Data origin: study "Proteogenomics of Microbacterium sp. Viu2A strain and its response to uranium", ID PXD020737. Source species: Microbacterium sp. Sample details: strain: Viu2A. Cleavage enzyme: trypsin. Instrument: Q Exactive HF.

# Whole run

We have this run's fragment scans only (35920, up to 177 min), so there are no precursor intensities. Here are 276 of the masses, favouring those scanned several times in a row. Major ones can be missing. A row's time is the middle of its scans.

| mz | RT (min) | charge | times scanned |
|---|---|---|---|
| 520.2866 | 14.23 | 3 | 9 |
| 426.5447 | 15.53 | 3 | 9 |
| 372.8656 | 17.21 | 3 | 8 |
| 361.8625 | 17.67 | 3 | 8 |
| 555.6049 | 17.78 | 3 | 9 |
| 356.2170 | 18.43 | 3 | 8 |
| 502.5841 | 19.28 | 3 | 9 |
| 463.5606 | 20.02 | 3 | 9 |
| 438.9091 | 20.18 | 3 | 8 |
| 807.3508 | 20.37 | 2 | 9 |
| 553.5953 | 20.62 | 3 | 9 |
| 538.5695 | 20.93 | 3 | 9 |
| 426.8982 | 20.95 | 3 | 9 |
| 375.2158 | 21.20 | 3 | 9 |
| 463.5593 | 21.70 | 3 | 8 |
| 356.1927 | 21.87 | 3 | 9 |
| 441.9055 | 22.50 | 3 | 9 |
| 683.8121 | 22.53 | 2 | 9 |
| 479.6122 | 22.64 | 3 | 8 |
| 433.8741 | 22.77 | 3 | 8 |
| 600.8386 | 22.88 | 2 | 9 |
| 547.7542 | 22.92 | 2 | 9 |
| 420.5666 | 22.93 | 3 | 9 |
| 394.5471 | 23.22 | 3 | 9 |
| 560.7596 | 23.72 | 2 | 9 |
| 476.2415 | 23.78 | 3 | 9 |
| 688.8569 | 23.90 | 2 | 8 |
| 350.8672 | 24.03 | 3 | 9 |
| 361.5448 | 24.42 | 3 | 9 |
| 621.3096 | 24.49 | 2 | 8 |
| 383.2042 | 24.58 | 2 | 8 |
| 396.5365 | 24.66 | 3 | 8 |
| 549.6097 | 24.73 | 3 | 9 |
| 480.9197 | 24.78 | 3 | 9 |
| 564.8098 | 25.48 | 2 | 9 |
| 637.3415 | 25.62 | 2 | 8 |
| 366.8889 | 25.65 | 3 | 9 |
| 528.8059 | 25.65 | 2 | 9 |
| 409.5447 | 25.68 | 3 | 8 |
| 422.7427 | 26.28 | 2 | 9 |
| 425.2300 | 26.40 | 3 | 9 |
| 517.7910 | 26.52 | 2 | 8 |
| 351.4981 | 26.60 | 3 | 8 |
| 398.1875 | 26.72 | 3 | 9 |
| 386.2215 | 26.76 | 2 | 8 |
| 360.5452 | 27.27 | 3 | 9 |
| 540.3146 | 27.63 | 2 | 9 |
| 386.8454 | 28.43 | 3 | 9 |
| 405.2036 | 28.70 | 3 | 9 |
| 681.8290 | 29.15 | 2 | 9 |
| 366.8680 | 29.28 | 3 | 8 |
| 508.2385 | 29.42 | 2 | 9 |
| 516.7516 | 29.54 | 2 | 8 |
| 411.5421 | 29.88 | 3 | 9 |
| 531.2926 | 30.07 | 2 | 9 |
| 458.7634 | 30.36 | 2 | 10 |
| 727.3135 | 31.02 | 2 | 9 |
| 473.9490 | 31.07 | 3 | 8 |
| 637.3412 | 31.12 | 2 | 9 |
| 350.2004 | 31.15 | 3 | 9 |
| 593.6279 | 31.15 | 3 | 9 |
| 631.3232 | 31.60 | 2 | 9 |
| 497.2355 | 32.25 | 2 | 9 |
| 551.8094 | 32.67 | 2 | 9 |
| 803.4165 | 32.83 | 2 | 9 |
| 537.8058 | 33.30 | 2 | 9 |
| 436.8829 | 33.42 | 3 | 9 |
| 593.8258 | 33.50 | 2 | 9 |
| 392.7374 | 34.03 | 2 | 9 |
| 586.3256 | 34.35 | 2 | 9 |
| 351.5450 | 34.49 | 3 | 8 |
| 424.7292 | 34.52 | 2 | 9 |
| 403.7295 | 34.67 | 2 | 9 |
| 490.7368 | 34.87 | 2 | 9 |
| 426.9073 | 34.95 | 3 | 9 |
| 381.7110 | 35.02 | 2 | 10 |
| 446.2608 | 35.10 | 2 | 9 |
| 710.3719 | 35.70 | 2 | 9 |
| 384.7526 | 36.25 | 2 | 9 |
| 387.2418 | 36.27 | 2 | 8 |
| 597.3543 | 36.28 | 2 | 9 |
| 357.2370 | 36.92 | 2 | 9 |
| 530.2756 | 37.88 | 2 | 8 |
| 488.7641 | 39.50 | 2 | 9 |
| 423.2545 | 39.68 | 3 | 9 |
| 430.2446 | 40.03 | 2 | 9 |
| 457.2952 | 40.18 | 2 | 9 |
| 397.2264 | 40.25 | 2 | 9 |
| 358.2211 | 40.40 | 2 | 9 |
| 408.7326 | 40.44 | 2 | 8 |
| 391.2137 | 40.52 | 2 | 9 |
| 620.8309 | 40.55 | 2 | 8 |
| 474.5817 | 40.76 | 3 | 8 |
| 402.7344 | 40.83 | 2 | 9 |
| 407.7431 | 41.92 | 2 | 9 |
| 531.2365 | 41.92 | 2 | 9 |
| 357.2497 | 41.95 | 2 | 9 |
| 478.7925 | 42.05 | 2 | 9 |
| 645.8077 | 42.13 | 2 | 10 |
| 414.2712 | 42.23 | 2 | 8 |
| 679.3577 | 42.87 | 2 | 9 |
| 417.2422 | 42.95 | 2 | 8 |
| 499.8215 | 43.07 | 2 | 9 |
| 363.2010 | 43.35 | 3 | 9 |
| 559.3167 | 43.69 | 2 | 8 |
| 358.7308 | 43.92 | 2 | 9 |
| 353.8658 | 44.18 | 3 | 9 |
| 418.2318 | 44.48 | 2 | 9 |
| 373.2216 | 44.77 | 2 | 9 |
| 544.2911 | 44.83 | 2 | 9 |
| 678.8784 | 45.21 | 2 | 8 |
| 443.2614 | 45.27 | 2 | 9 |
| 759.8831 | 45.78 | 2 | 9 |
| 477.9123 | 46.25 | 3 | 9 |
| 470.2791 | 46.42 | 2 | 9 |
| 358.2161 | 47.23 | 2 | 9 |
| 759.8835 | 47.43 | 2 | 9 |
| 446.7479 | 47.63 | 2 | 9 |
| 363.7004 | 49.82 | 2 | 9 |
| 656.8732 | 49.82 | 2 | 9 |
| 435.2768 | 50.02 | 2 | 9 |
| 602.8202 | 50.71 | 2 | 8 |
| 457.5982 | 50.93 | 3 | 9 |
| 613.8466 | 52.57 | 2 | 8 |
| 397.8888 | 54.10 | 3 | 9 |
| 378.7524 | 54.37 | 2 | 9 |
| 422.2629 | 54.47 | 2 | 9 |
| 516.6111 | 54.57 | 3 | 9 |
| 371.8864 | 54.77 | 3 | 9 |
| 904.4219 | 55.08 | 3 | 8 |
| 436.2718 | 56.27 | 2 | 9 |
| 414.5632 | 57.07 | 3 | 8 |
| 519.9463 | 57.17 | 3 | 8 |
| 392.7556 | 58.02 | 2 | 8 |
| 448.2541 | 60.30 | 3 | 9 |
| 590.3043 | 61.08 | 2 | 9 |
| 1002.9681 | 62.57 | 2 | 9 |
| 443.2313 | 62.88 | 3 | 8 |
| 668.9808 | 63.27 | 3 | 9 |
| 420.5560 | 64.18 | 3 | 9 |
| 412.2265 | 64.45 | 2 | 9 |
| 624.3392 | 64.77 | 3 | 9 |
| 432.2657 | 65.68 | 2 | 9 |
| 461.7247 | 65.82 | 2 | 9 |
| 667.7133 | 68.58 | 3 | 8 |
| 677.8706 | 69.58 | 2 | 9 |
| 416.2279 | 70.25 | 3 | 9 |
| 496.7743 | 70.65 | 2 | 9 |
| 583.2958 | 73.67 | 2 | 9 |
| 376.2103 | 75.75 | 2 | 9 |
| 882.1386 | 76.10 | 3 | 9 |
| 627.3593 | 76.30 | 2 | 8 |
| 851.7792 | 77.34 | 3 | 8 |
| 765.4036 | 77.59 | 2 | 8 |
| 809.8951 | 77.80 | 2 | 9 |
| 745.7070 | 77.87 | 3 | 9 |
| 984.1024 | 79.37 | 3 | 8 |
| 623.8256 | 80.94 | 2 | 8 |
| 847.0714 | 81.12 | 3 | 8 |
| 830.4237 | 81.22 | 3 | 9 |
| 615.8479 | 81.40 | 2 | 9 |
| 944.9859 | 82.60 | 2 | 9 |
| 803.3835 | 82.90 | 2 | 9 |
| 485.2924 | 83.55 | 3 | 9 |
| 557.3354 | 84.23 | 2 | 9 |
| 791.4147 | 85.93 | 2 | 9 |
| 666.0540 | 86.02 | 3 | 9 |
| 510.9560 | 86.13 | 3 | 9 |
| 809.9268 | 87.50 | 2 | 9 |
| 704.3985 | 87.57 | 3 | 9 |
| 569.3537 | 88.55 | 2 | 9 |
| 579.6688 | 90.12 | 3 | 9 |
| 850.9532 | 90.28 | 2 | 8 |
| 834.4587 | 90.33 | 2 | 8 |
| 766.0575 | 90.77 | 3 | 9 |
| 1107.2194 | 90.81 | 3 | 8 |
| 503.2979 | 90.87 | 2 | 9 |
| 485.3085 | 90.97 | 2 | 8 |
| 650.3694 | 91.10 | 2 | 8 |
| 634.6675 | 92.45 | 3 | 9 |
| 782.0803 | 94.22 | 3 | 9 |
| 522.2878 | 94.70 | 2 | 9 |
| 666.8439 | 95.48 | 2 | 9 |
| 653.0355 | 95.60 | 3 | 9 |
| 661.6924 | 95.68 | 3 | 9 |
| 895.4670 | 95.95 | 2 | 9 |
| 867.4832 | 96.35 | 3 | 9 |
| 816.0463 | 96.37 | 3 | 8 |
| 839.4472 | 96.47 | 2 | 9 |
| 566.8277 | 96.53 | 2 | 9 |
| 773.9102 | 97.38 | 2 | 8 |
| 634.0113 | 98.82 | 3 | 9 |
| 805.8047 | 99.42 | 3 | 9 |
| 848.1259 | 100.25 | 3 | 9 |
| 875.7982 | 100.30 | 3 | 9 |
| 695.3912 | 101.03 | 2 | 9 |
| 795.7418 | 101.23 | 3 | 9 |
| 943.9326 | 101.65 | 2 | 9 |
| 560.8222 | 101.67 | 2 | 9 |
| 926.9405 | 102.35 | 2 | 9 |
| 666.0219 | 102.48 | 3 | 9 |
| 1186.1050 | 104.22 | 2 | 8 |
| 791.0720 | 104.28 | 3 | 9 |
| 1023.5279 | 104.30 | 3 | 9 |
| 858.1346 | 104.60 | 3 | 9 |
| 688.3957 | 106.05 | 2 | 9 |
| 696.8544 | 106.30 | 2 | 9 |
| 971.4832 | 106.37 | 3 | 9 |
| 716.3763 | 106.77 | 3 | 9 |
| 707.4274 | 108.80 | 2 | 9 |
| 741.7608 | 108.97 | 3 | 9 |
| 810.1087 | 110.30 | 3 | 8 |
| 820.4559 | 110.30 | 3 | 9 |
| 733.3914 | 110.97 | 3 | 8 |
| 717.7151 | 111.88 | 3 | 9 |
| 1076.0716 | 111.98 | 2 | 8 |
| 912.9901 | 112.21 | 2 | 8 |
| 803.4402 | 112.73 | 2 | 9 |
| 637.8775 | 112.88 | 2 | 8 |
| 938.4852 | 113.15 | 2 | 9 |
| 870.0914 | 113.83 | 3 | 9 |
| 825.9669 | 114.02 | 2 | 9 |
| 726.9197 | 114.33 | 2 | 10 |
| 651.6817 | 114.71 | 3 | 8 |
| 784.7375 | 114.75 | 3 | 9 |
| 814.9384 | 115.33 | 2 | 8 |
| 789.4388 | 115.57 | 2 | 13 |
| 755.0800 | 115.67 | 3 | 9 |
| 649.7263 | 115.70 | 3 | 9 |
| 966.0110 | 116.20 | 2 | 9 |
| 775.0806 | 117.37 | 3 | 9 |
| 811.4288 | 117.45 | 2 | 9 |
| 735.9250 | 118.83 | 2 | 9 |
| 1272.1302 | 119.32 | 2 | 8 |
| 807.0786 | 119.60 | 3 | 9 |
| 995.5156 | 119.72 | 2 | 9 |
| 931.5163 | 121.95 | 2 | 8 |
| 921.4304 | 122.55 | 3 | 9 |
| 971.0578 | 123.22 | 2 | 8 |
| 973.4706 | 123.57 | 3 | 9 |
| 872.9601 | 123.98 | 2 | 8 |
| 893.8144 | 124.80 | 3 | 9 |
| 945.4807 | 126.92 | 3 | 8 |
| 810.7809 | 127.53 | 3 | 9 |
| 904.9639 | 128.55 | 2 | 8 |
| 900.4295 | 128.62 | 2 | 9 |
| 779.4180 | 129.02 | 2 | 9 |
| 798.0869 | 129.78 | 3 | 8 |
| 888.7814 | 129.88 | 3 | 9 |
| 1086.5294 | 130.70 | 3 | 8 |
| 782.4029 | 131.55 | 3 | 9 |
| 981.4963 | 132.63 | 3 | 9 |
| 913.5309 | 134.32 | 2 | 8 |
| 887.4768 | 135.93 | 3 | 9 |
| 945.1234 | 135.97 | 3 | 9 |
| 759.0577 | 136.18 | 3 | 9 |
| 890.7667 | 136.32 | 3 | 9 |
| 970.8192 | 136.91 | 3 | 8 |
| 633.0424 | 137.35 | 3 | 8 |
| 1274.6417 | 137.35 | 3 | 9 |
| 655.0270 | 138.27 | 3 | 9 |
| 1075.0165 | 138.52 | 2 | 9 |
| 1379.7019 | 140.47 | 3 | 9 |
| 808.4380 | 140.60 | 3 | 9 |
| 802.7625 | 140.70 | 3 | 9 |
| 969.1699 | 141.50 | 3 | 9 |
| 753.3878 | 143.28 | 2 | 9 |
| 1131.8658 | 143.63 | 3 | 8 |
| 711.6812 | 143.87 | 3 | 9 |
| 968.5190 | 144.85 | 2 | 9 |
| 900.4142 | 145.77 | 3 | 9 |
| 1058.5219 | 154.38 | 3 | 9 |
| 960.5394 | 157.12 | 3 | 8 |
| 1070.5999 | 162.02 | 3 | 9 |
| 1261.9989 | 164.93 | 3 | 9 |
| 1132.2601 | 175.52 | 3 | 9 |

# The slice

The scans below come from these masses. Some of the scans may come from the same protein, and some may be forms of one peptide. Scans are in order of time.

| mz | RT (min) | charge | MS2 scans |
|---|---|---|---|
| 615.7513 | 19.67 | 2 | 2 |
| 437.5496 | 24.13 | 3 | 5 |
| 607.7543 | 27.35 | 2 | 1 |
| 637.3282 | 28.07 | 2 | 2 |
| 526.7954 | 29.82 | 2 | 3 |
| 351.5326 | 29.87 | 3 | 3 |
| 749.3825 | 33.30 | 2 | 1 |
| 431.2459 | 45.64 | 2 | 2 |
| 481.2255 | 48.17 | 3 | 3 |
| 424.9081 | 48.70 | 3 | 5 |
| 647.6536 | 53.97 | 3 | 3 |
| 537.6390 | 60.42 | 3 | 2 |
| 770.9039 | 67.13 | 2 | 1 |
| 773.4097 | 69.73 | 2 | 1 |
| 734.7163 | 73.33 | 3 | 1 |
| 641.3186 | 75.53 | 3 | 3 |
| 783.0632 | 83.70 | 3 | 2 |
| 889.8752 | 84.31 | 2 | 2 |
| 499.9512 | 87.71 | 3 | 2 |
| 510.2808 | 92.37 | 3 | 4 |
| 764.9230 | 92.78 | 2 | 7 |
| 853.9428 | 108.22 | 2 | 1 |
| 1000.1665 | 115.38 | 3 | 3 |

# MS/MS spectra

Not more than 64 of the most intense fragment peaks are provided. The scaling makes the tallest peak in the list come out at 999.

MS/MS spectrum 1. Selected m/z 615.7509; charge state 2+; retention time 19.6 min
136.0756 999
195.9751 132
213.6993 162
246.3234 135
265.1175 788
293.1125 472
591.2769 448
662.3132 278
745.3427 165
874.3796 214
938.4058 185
Interpreted peaks: imm(Y) = 136.0756, a2 = 265.1175, b2 = 293.1125, y5 = 591.2769, y6 = 662.3132, y7-CH4SO = 745.3427, y8 = 938.4058
Interpretation: YEEM(ox)ASEAER
Confidence in the match: 90%

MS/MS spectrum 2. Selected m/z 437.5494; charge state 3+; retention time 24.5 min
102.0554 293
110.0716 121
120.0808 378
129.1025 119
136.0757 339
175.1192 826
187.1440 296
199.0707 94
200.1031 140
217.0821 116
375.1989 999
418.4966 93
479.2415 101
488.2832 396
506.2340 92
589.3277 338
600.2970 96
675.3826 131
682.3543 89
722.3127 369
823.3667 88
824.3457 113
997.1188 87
Interpreted peaks: imm(E) = 102.0554, imm(Y) = 136.0757, y1 = 175.1192, internal-SE-H2O = 199.0707, internal-SE = 217.0821, y3 = 375.1989, y4 = 488.2832, b4 = 506.2340, y5 = 589.3277, b6 = 722.3127, b7 = 823.3667
Interpretation: GREYSETIAER
Confidence in the match: 99%

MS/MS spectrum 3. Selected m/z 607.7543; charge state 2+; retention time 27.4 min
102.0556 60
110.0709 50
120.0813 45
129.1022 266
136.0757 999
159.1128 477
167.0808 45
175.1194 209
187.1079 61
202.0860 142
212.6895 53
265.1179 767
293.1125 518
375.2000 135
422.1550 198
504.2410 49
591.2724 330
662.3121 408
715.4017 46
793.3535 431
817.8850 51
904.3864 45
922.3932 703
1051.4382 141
Against scan 1, the neutral mass is about 15.99 Da lighter. Recurring here: scan 1's b2, y5 and y6. Shifted by that mass: scan 1's y8 to 922.3932.
Interpreted peaks: imm(E) = 102.0556, imm(Y) = 136.0757, y1 = 175.1194, a2 = 265.1179, b2 = 293.1125, y3 = 375.2000, b3 = 422.1550, y4 = 504.2410, y5 = 591.2724, y6 = 662.3121, y7 = 793.3535, y8-H2O = 904.3864, y8 = 922.3932, y9 = 1051.4382
Interpretation: YEEMASEAER
Confidence in the match: 99%

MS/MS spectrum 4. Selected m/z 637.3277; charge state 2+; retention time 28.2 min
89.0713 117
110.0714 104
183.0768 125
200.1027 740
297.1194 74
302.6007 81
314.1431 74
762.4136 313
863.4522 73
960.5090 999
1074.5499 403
Interpreted peaks: b2-NH3 = 183.0768, b2 = 200.1027, b3-NH3 = 297.1194, b3 = 314.1431, y8 = 762.4136, y9 = 863.4522, y10 = 960.5090, y11 = 1074.5499
Interpretation: AQNPTGASLTASR
Confidence in the match: 90%

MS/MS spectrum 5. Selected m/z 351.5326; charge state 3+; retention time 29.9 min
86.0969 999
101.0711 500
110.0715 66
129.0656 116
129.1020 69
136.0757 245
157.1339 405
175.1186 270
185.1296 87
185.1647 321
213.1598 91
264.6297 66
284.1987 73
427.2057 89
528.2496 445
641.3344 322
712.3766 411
Interpreted peaks: imm(L/I) = 86.0969, a2 = 101.0711, imm(H) = 110.0715, b2 = 129.0656, internal-IA-CO = 157.1339, y1 = 175.1186, internal-IA = 185.1296, internal-VI-CO = 185.1647, internal-VI = 213.1598, y4²⁺ = 264.6297, internal-AVI = 284.1987, y3 = 427.2057, y4 = 528.2496, y5 = 641.3344, y6 = 712.3766
Interpretation: GAVIAITHDR
Confidence in the match: 99%

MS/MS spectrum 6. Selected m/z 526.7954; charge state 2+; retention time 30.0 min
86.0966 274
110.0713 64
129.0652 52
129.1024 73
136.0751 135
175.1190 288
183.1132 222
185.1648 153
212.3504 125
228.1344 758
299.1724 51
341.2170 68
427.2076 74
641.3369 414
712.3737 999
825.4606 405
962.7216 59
The same neutral mass as scan 5, at another charge and at about the same time. Recurring here: scan 5's b2, y1, y3, y5 and y6.
Interpreted peaks: imm(L/I) = 86.0966, imm(H) = 110.0713, b2 = 129.0652, y1 = 175.1190, b3 = 228.1344, b4 = 341.2170, y3 = 427.2076, y5 = 641.3369, y6 = 712.3737, y7 = 825.4606
Interpretation: GAVIAITHDR
Confidence in the match: 99%

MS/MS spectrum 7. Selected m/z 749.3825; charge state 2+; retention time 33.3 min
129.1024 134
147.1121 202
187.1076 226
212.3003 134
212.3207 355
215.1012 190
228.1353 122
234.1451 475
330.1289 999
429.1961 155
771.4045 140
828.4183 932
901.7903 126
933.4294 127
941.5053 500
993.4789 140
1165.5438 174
Interpreted peaks: y1-H2O = 129.1024, y1 = 147.1121, a2 = 187.1076, b2 = 215.1012, internal-VQ = 228.1353, y2 = 234.1451, b3 = 330.1289, b4 = 429.1961, y7 = 771.4045, y8 = 828.4183, y9 = 941.5053, b11 = 1165.5438
Interpretation: VDDVQLGHEATVSK
Confidence in the match: 99%

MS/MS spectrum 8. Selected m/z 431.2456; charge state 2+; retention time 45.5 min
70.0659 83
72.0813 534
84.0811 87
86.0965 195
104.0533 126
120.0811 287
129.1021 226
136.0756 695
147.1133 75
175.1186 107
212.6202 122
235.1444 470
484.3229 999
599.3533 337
Interpreted peaks: imm(P) = 70.0659, imm(V) = 72.0813, imm(L/I) = 86.0965, imm(Y) = 136.0756, y1 = 175.1186, a2 = 235.1444, y4 = 484.3229, y5 = 599.3533
Interpretation: VYDPIVR
Confidence in the match: 95%

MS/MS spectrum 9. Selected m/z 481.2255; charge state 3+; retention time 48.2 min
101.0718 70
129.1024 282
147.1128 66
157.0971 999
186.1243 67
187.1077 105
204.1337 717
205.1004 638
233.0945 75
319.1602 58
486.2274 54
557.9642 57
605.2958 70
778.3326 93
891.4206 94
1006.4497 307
Interpreted peaks: y1-H2O = 129.1024, y1 = 147.1128, y2-H2O = 186.1243, y2-NH3 = 187.1077, y2 = 204.1337, a2 = 205.1004, b2 = 233.0945, y3 = 319.1602, internal-DVDR = 486.2274
Interpretation: TMDVDRYEIDGK
Confidence in the match: 90%

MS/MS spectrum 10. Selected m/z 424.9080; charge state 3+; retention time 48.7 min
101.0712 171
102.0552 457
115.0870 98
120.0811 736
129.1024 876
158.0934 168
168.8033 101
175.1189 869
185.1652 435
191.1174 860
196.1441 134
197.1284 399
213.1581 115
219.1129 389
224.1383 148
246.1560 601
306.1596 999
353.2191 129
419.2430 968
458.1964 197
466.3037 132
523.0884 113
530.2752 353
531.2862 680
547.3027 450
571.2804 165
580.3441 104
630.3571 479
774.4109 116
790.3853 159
Interpreted peaks: none
Interpretation: unidentified

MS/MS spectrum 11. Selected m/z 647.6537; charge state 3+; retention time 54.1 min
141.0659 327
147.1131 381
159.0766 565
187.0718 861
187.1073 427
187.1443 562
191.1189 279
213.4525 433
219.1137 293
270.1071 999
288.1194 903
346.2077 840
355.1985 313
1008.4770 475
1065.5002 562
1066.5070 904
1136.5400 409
Interpreted peaks: y1 = 147.1131, a2 = 159.0766, b2 = 187.0718, internal-SV = 187.1073, internal-AF-CO = 191.1189, internal-AF = 219.1137, b3-H2O = 270.1071, b3 = 288.1194, y4 = 346.2077, y10 = 1008.4770, y11 = 1065.5002, y12 = 1136.5400
Interpretation: GETLSVAFAGPGQHQDAGAK
Confidence in the match: 90%

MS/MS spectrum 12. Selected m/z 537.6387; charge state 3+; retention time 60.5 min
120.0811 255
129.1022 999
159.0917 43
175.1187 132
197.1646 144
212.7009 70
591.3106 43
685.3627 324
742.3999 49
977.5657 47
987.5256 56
Interpreted peaks: imm(W) = 159.0917, y1 = 175.1187, y5 = 591.3106, y11²⁺ = 685.3627, y8 = 987.5256
Interpretation: KLPERPLWLSSER
Confidence in the match: 90%

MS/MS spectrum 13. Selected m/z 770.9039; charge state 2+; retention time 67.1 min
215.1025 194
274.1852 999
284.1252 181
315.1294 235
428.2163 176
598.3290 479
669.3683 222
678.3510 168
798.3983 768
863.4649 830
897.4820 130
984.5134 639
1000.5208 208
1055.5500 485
Interpreted peaks: b2 = 215.1025, b3-H2O = 284.1252, y6 = 598.3290, y7 = 669.3683, y9 = 897.4820, y10 = 984.5134, y11 = 1055.5500
Interpretation: DVSLAASVEAPASAPR
Confidence in the match: 90%

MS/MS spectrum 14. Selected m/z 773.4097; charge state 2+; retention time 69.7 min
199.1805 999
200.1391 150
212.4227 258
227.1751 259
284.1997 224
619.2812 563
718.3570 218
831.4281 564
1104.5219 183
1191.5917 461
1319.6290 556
Interpreted peaks: a2 = 199.1805, b2 = 227.1751, b3 = 284.1997, y7 = 718.3570, y13 = 1319.6290
Interpretation: IIGERTSAAMQAAAR
Confidence in the match: 60%
Next best: something unlisted, 40%

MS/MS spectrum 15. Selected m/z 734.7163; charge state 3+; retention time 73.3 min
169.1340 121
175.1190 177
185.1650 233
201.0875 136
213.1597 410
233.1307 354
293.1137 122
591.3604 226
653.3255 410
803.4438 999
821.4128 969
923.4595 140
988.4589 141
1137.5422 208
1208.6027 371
Interpreted peaks: y1 = 175.1190, a2 = 185.1650, internal-AE = 201.0875, b2 = 213.1597, y5 = 591.3604, y7 = 803.4438, y8-NH3 = 923.4595
Interpretation: VLAELHQIDNEHPDFVAVR
Confidence in the match: 60%
Next best: something unlisted, 40%

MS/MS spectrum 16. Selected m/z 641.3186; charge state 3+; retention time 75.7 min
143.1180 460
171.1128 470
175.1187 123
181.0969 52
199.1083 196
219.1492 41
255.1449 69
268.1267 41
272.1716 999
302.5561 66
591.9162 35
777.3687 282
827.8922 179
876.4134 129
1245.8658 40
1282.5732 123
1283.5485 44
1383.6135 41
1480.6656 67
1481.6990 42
Interpreted peaks: a2 = 143.1180, b2 = 171.1128, y1 = 175.1187, internal-PT-H2O = 181.0969, internal-PT = 199.1083, y2-NH3 = 255.1449, y2 = 272.1716, y13²⁺ = 777.3687, y14²⁺ = 827.8922, y15²⁺ = 876.4134
Interpretation: GIPTSGFLSDRENFEPR
Confidence in the match: 90%

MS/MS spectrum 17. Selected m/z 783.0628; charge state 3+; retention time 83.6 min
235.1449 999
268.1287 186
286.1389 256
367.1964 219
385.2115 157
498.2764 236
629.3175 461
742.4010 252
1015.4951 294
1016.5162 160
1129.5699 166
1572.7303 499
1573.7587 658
Interpreted peaks: a2 = 235.1449, internal-PST-H2O = 268.1287, internal-PST = 286.1389, y4 = 498.2764, y5 = 629.3175, y6 = 742.4010, y9 = 1015.4951
Interpretation: VYPSTVKPISEMSGELMSHVR
Confidence in the match: 90%

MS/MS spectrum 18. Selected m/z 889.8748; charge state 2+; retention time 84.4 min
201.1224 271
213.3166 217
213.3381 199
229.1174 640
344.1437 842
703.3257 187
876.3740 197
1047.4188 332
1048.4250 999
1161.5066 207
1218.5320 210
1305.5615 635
Interpreted peaks: a2 = 201.1224, b2 = 229.1174, b3 = 344.1437, y5 = 703.3257, y9 = 1047.4188
Interpretation: DLDMSGLGDGDNWNNR
Confidence in the match: 90%

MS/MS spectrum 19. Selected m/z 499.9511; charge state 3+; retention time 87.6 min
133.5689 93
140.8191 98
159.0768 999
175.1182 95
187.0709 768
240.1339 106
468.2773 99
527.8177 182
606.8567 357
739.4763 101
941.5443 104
Interpreted peaks: a2 = 159.0768, y1 = 175.1182, b2 = 187.0709, y9²⁺ = 527.8177, y11²⁺ = 606.8567, y8 = 941.5443
Interpretation: DAVSALTLLEGRPR
Confidence in the match: 90%

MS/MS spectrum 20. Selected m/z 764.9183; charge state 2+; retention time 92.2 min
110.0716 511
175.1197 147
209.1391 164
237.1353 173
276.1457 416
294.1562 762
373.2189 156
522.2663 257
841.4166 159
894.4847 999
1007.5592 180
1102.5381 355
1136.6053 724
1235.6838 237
Interpreted peaks: imm(H) = 110.0716, y1 = 175.1197, internal-VH-CO = 209.1391, internal-VH = 237.1353, b3-H2O = 276.1457, b3 = 294.1562, b5 = 522.2663, y7 = 894.4847, y8 = 1007.5592, y9 = 1136.6053, y10 = 1235.6838
Interpretation: GVHVEIPLQAYFR
Confidence in the match: 90%

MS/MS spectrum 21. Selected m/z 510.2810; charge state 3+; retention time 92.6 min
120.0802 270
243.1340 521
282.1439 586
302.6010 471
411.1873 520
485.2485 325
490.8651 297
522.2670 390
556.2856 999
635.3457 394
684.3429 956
Interpreted peaks: imm(F) = 120.0802, internal-EI = 243.1340, y3 = 485.2485, b5 = 522.2670, y4 = 556.2856, b6 = 635.3457, y5 = 684.3429
Interpretation: GVHVEIPLQAYFR
Confidence in the match: 90%

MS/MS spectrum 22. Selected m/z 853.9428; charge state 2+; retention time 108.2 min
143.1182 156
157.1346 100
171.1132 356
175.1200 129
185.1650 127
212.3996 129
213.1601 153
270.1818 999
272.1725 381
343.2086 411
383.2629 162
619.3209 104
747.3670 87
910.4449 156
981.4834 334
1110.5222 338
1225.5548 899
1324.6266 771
Interpreted peaks: a2 = 143.1182, b2 = 171.1132, y1 = 175.1200, internal-IV-CO = 185.1650, internal-IV = 213.1601, b3 = 270.1818, y2 = 272.1725, y3 = 343.2086, b4 = 383.2629, y5 = 619.3209, y7 = 910.4449, y8 = 981.4834, y9 = 1110.5222, y10 = 1225.5548, y11 = 1324.6266
Interpretation: GIVIVDEAYQEFAPR
Confidence in the match: 99%

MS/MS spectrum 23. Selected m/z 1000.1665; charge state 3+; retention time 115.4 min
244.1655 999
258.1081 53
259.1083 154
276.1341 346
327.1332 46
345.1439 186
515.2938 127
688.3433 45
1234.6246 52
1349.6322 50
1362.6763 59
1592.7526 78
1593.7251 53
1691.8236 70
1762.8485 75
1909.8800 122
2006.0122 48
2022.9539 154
Interpreted peaks: y2 = 244.1655, internal-EQ = 258.1081, b2-NH3 = 259.1083, b2 = 276.1341, y4 = 515.2938, y13 = 1592.7526, y14 = 1691.8236
Interpretation: FQSEQILFSNLVNEDSQILYDRDPK
Confidence in the match: 90%

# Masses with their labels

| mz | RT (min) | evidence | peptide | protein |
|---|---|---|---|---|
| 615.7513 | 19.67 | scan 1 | YEEM(ox)ASEAER | ettA |
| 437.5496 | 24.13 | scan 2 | GREYSETIAER | ftsH |
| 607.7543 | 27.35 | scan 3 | YEEMASEAER | ettA |
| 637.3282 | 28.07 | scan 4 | AQNPTGASLTASR | Aminotransferase class I/II-fold pyridoxal phosphate-dependent enzyme (A0AAD3X787) |
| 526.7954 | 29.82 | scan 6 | GAVIAITHDR | ettA |
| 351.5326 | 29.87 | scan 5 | GAVIAITHDR | ettA |
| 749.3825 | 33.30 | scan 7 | VDDVQLGHEATVSK | sufB |
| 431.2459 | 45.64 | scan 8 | VYDPIVR | SDR family NAD(P)-dependent oxidoreductase (A0AAD3X088) |
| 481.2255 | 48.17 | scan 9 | TMDVDRYEIDGK | UPF0182 protein F6W70_05645 (A0AAD3ZZE3) |
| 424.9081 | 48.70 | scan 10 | unassigned | - |
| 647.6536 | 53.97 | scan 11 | GETLSVAFAGPGQHQDAGAK | sufB |
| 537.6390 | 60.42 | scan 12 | KLPERPLWLSSER | ftsH |
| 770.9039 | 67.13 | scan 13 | DVSLAASVEAPASAPR | ftsH |
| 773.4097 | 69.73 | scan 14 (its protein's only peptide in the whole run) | IIGERTSAAMQAAAR (uncertain) | Recombinase family protein (A0ACD4B896), if the peptide is right (rests on one peptide) |
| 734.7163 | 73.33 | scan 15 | VLAELHQIDNEHPDFVAVR (uncertain) | SDR family NAD(P)-dependent oxidoreductase (A0AAD3X088), if the peptide is right |
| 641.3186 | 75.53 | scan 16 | GIPTSGFLSDRENFEPR | UPF0182 protein F6W70_05645 (A0AAD3ZZE3) |
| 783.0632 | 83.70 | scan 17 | VYPSTVKPISEMSGELMSHVR | UPF0182 protein F6W70_05645 (A0AAD3ZZE3) |
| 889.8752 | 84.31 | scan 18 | DLDMSGLGDGDNWNNR | UPF0182 protein F6W70_05645 (A0AAD3ZZE3) |
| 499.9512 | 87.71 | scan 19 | DAVSALTLLEGRPR | Histidinol-phosphate transaminase (A0ACD4B9I5) |
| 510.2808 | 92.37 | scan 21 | GVHVEIPLQAYFR | sufB |
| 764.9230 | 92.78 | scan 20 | GVHVEIPLQAYFR | sufB |
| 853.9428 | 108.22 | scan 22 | GIVIVDEAYQEFAPR | Histidinol-phosphate transaminase (A0ACD4B9I5) |
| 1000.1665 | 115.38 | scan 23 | FQSEQILFSNLVNEDSQILYDRDPK | UPF0182 protein F6W70_05645 (A0AAD3ZZE3) |

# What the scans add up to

- Scans 1, 3, 5 and 6: 2 peptides of Energy-dependent translational throttle protein EttA (ettA, A0ACD4B1E5, Microbacterium maritypicum). These scans cover residues 208-217 and 292-301 of its 559 residues.
- Scans 2, 12 and 13: 3 peptides of ATP-dependent zinc metalloprotease FtsH (ftsH, A0AAD3ZYA3, Microbacterium maritypicum). These scans cover residues 544-554, 608-620 and 635-650 of its 666 residues.
- Scans 7, 11, 20 and 21: 3 peptides of Fe-S cluster assembly protein SufB (sufB, A0ACD4BAD8, Microbacterium maritypicum). These scans cover residues 198-210, 318-337 and 403-416 of its 472 residues.
- Scans 9, 16, 17, 18 and 23: 5 peptides of UPF0182 protein F6W70_05645 (F6W70_05645, A0AAD3ZZE3, Microbacterium maritypicum). These scans cover residues 390-401, 411-426, 456-472, 533-557 and 658-678 of its 970 residues.
- Scans 19 and 22: 2 peptides of Histidinol-phosphate transaminase (NMQ05_06555, A0ACD4B9I5, Microbacterium maritypicum). These scans cover residues 187-215 of its 361 residues.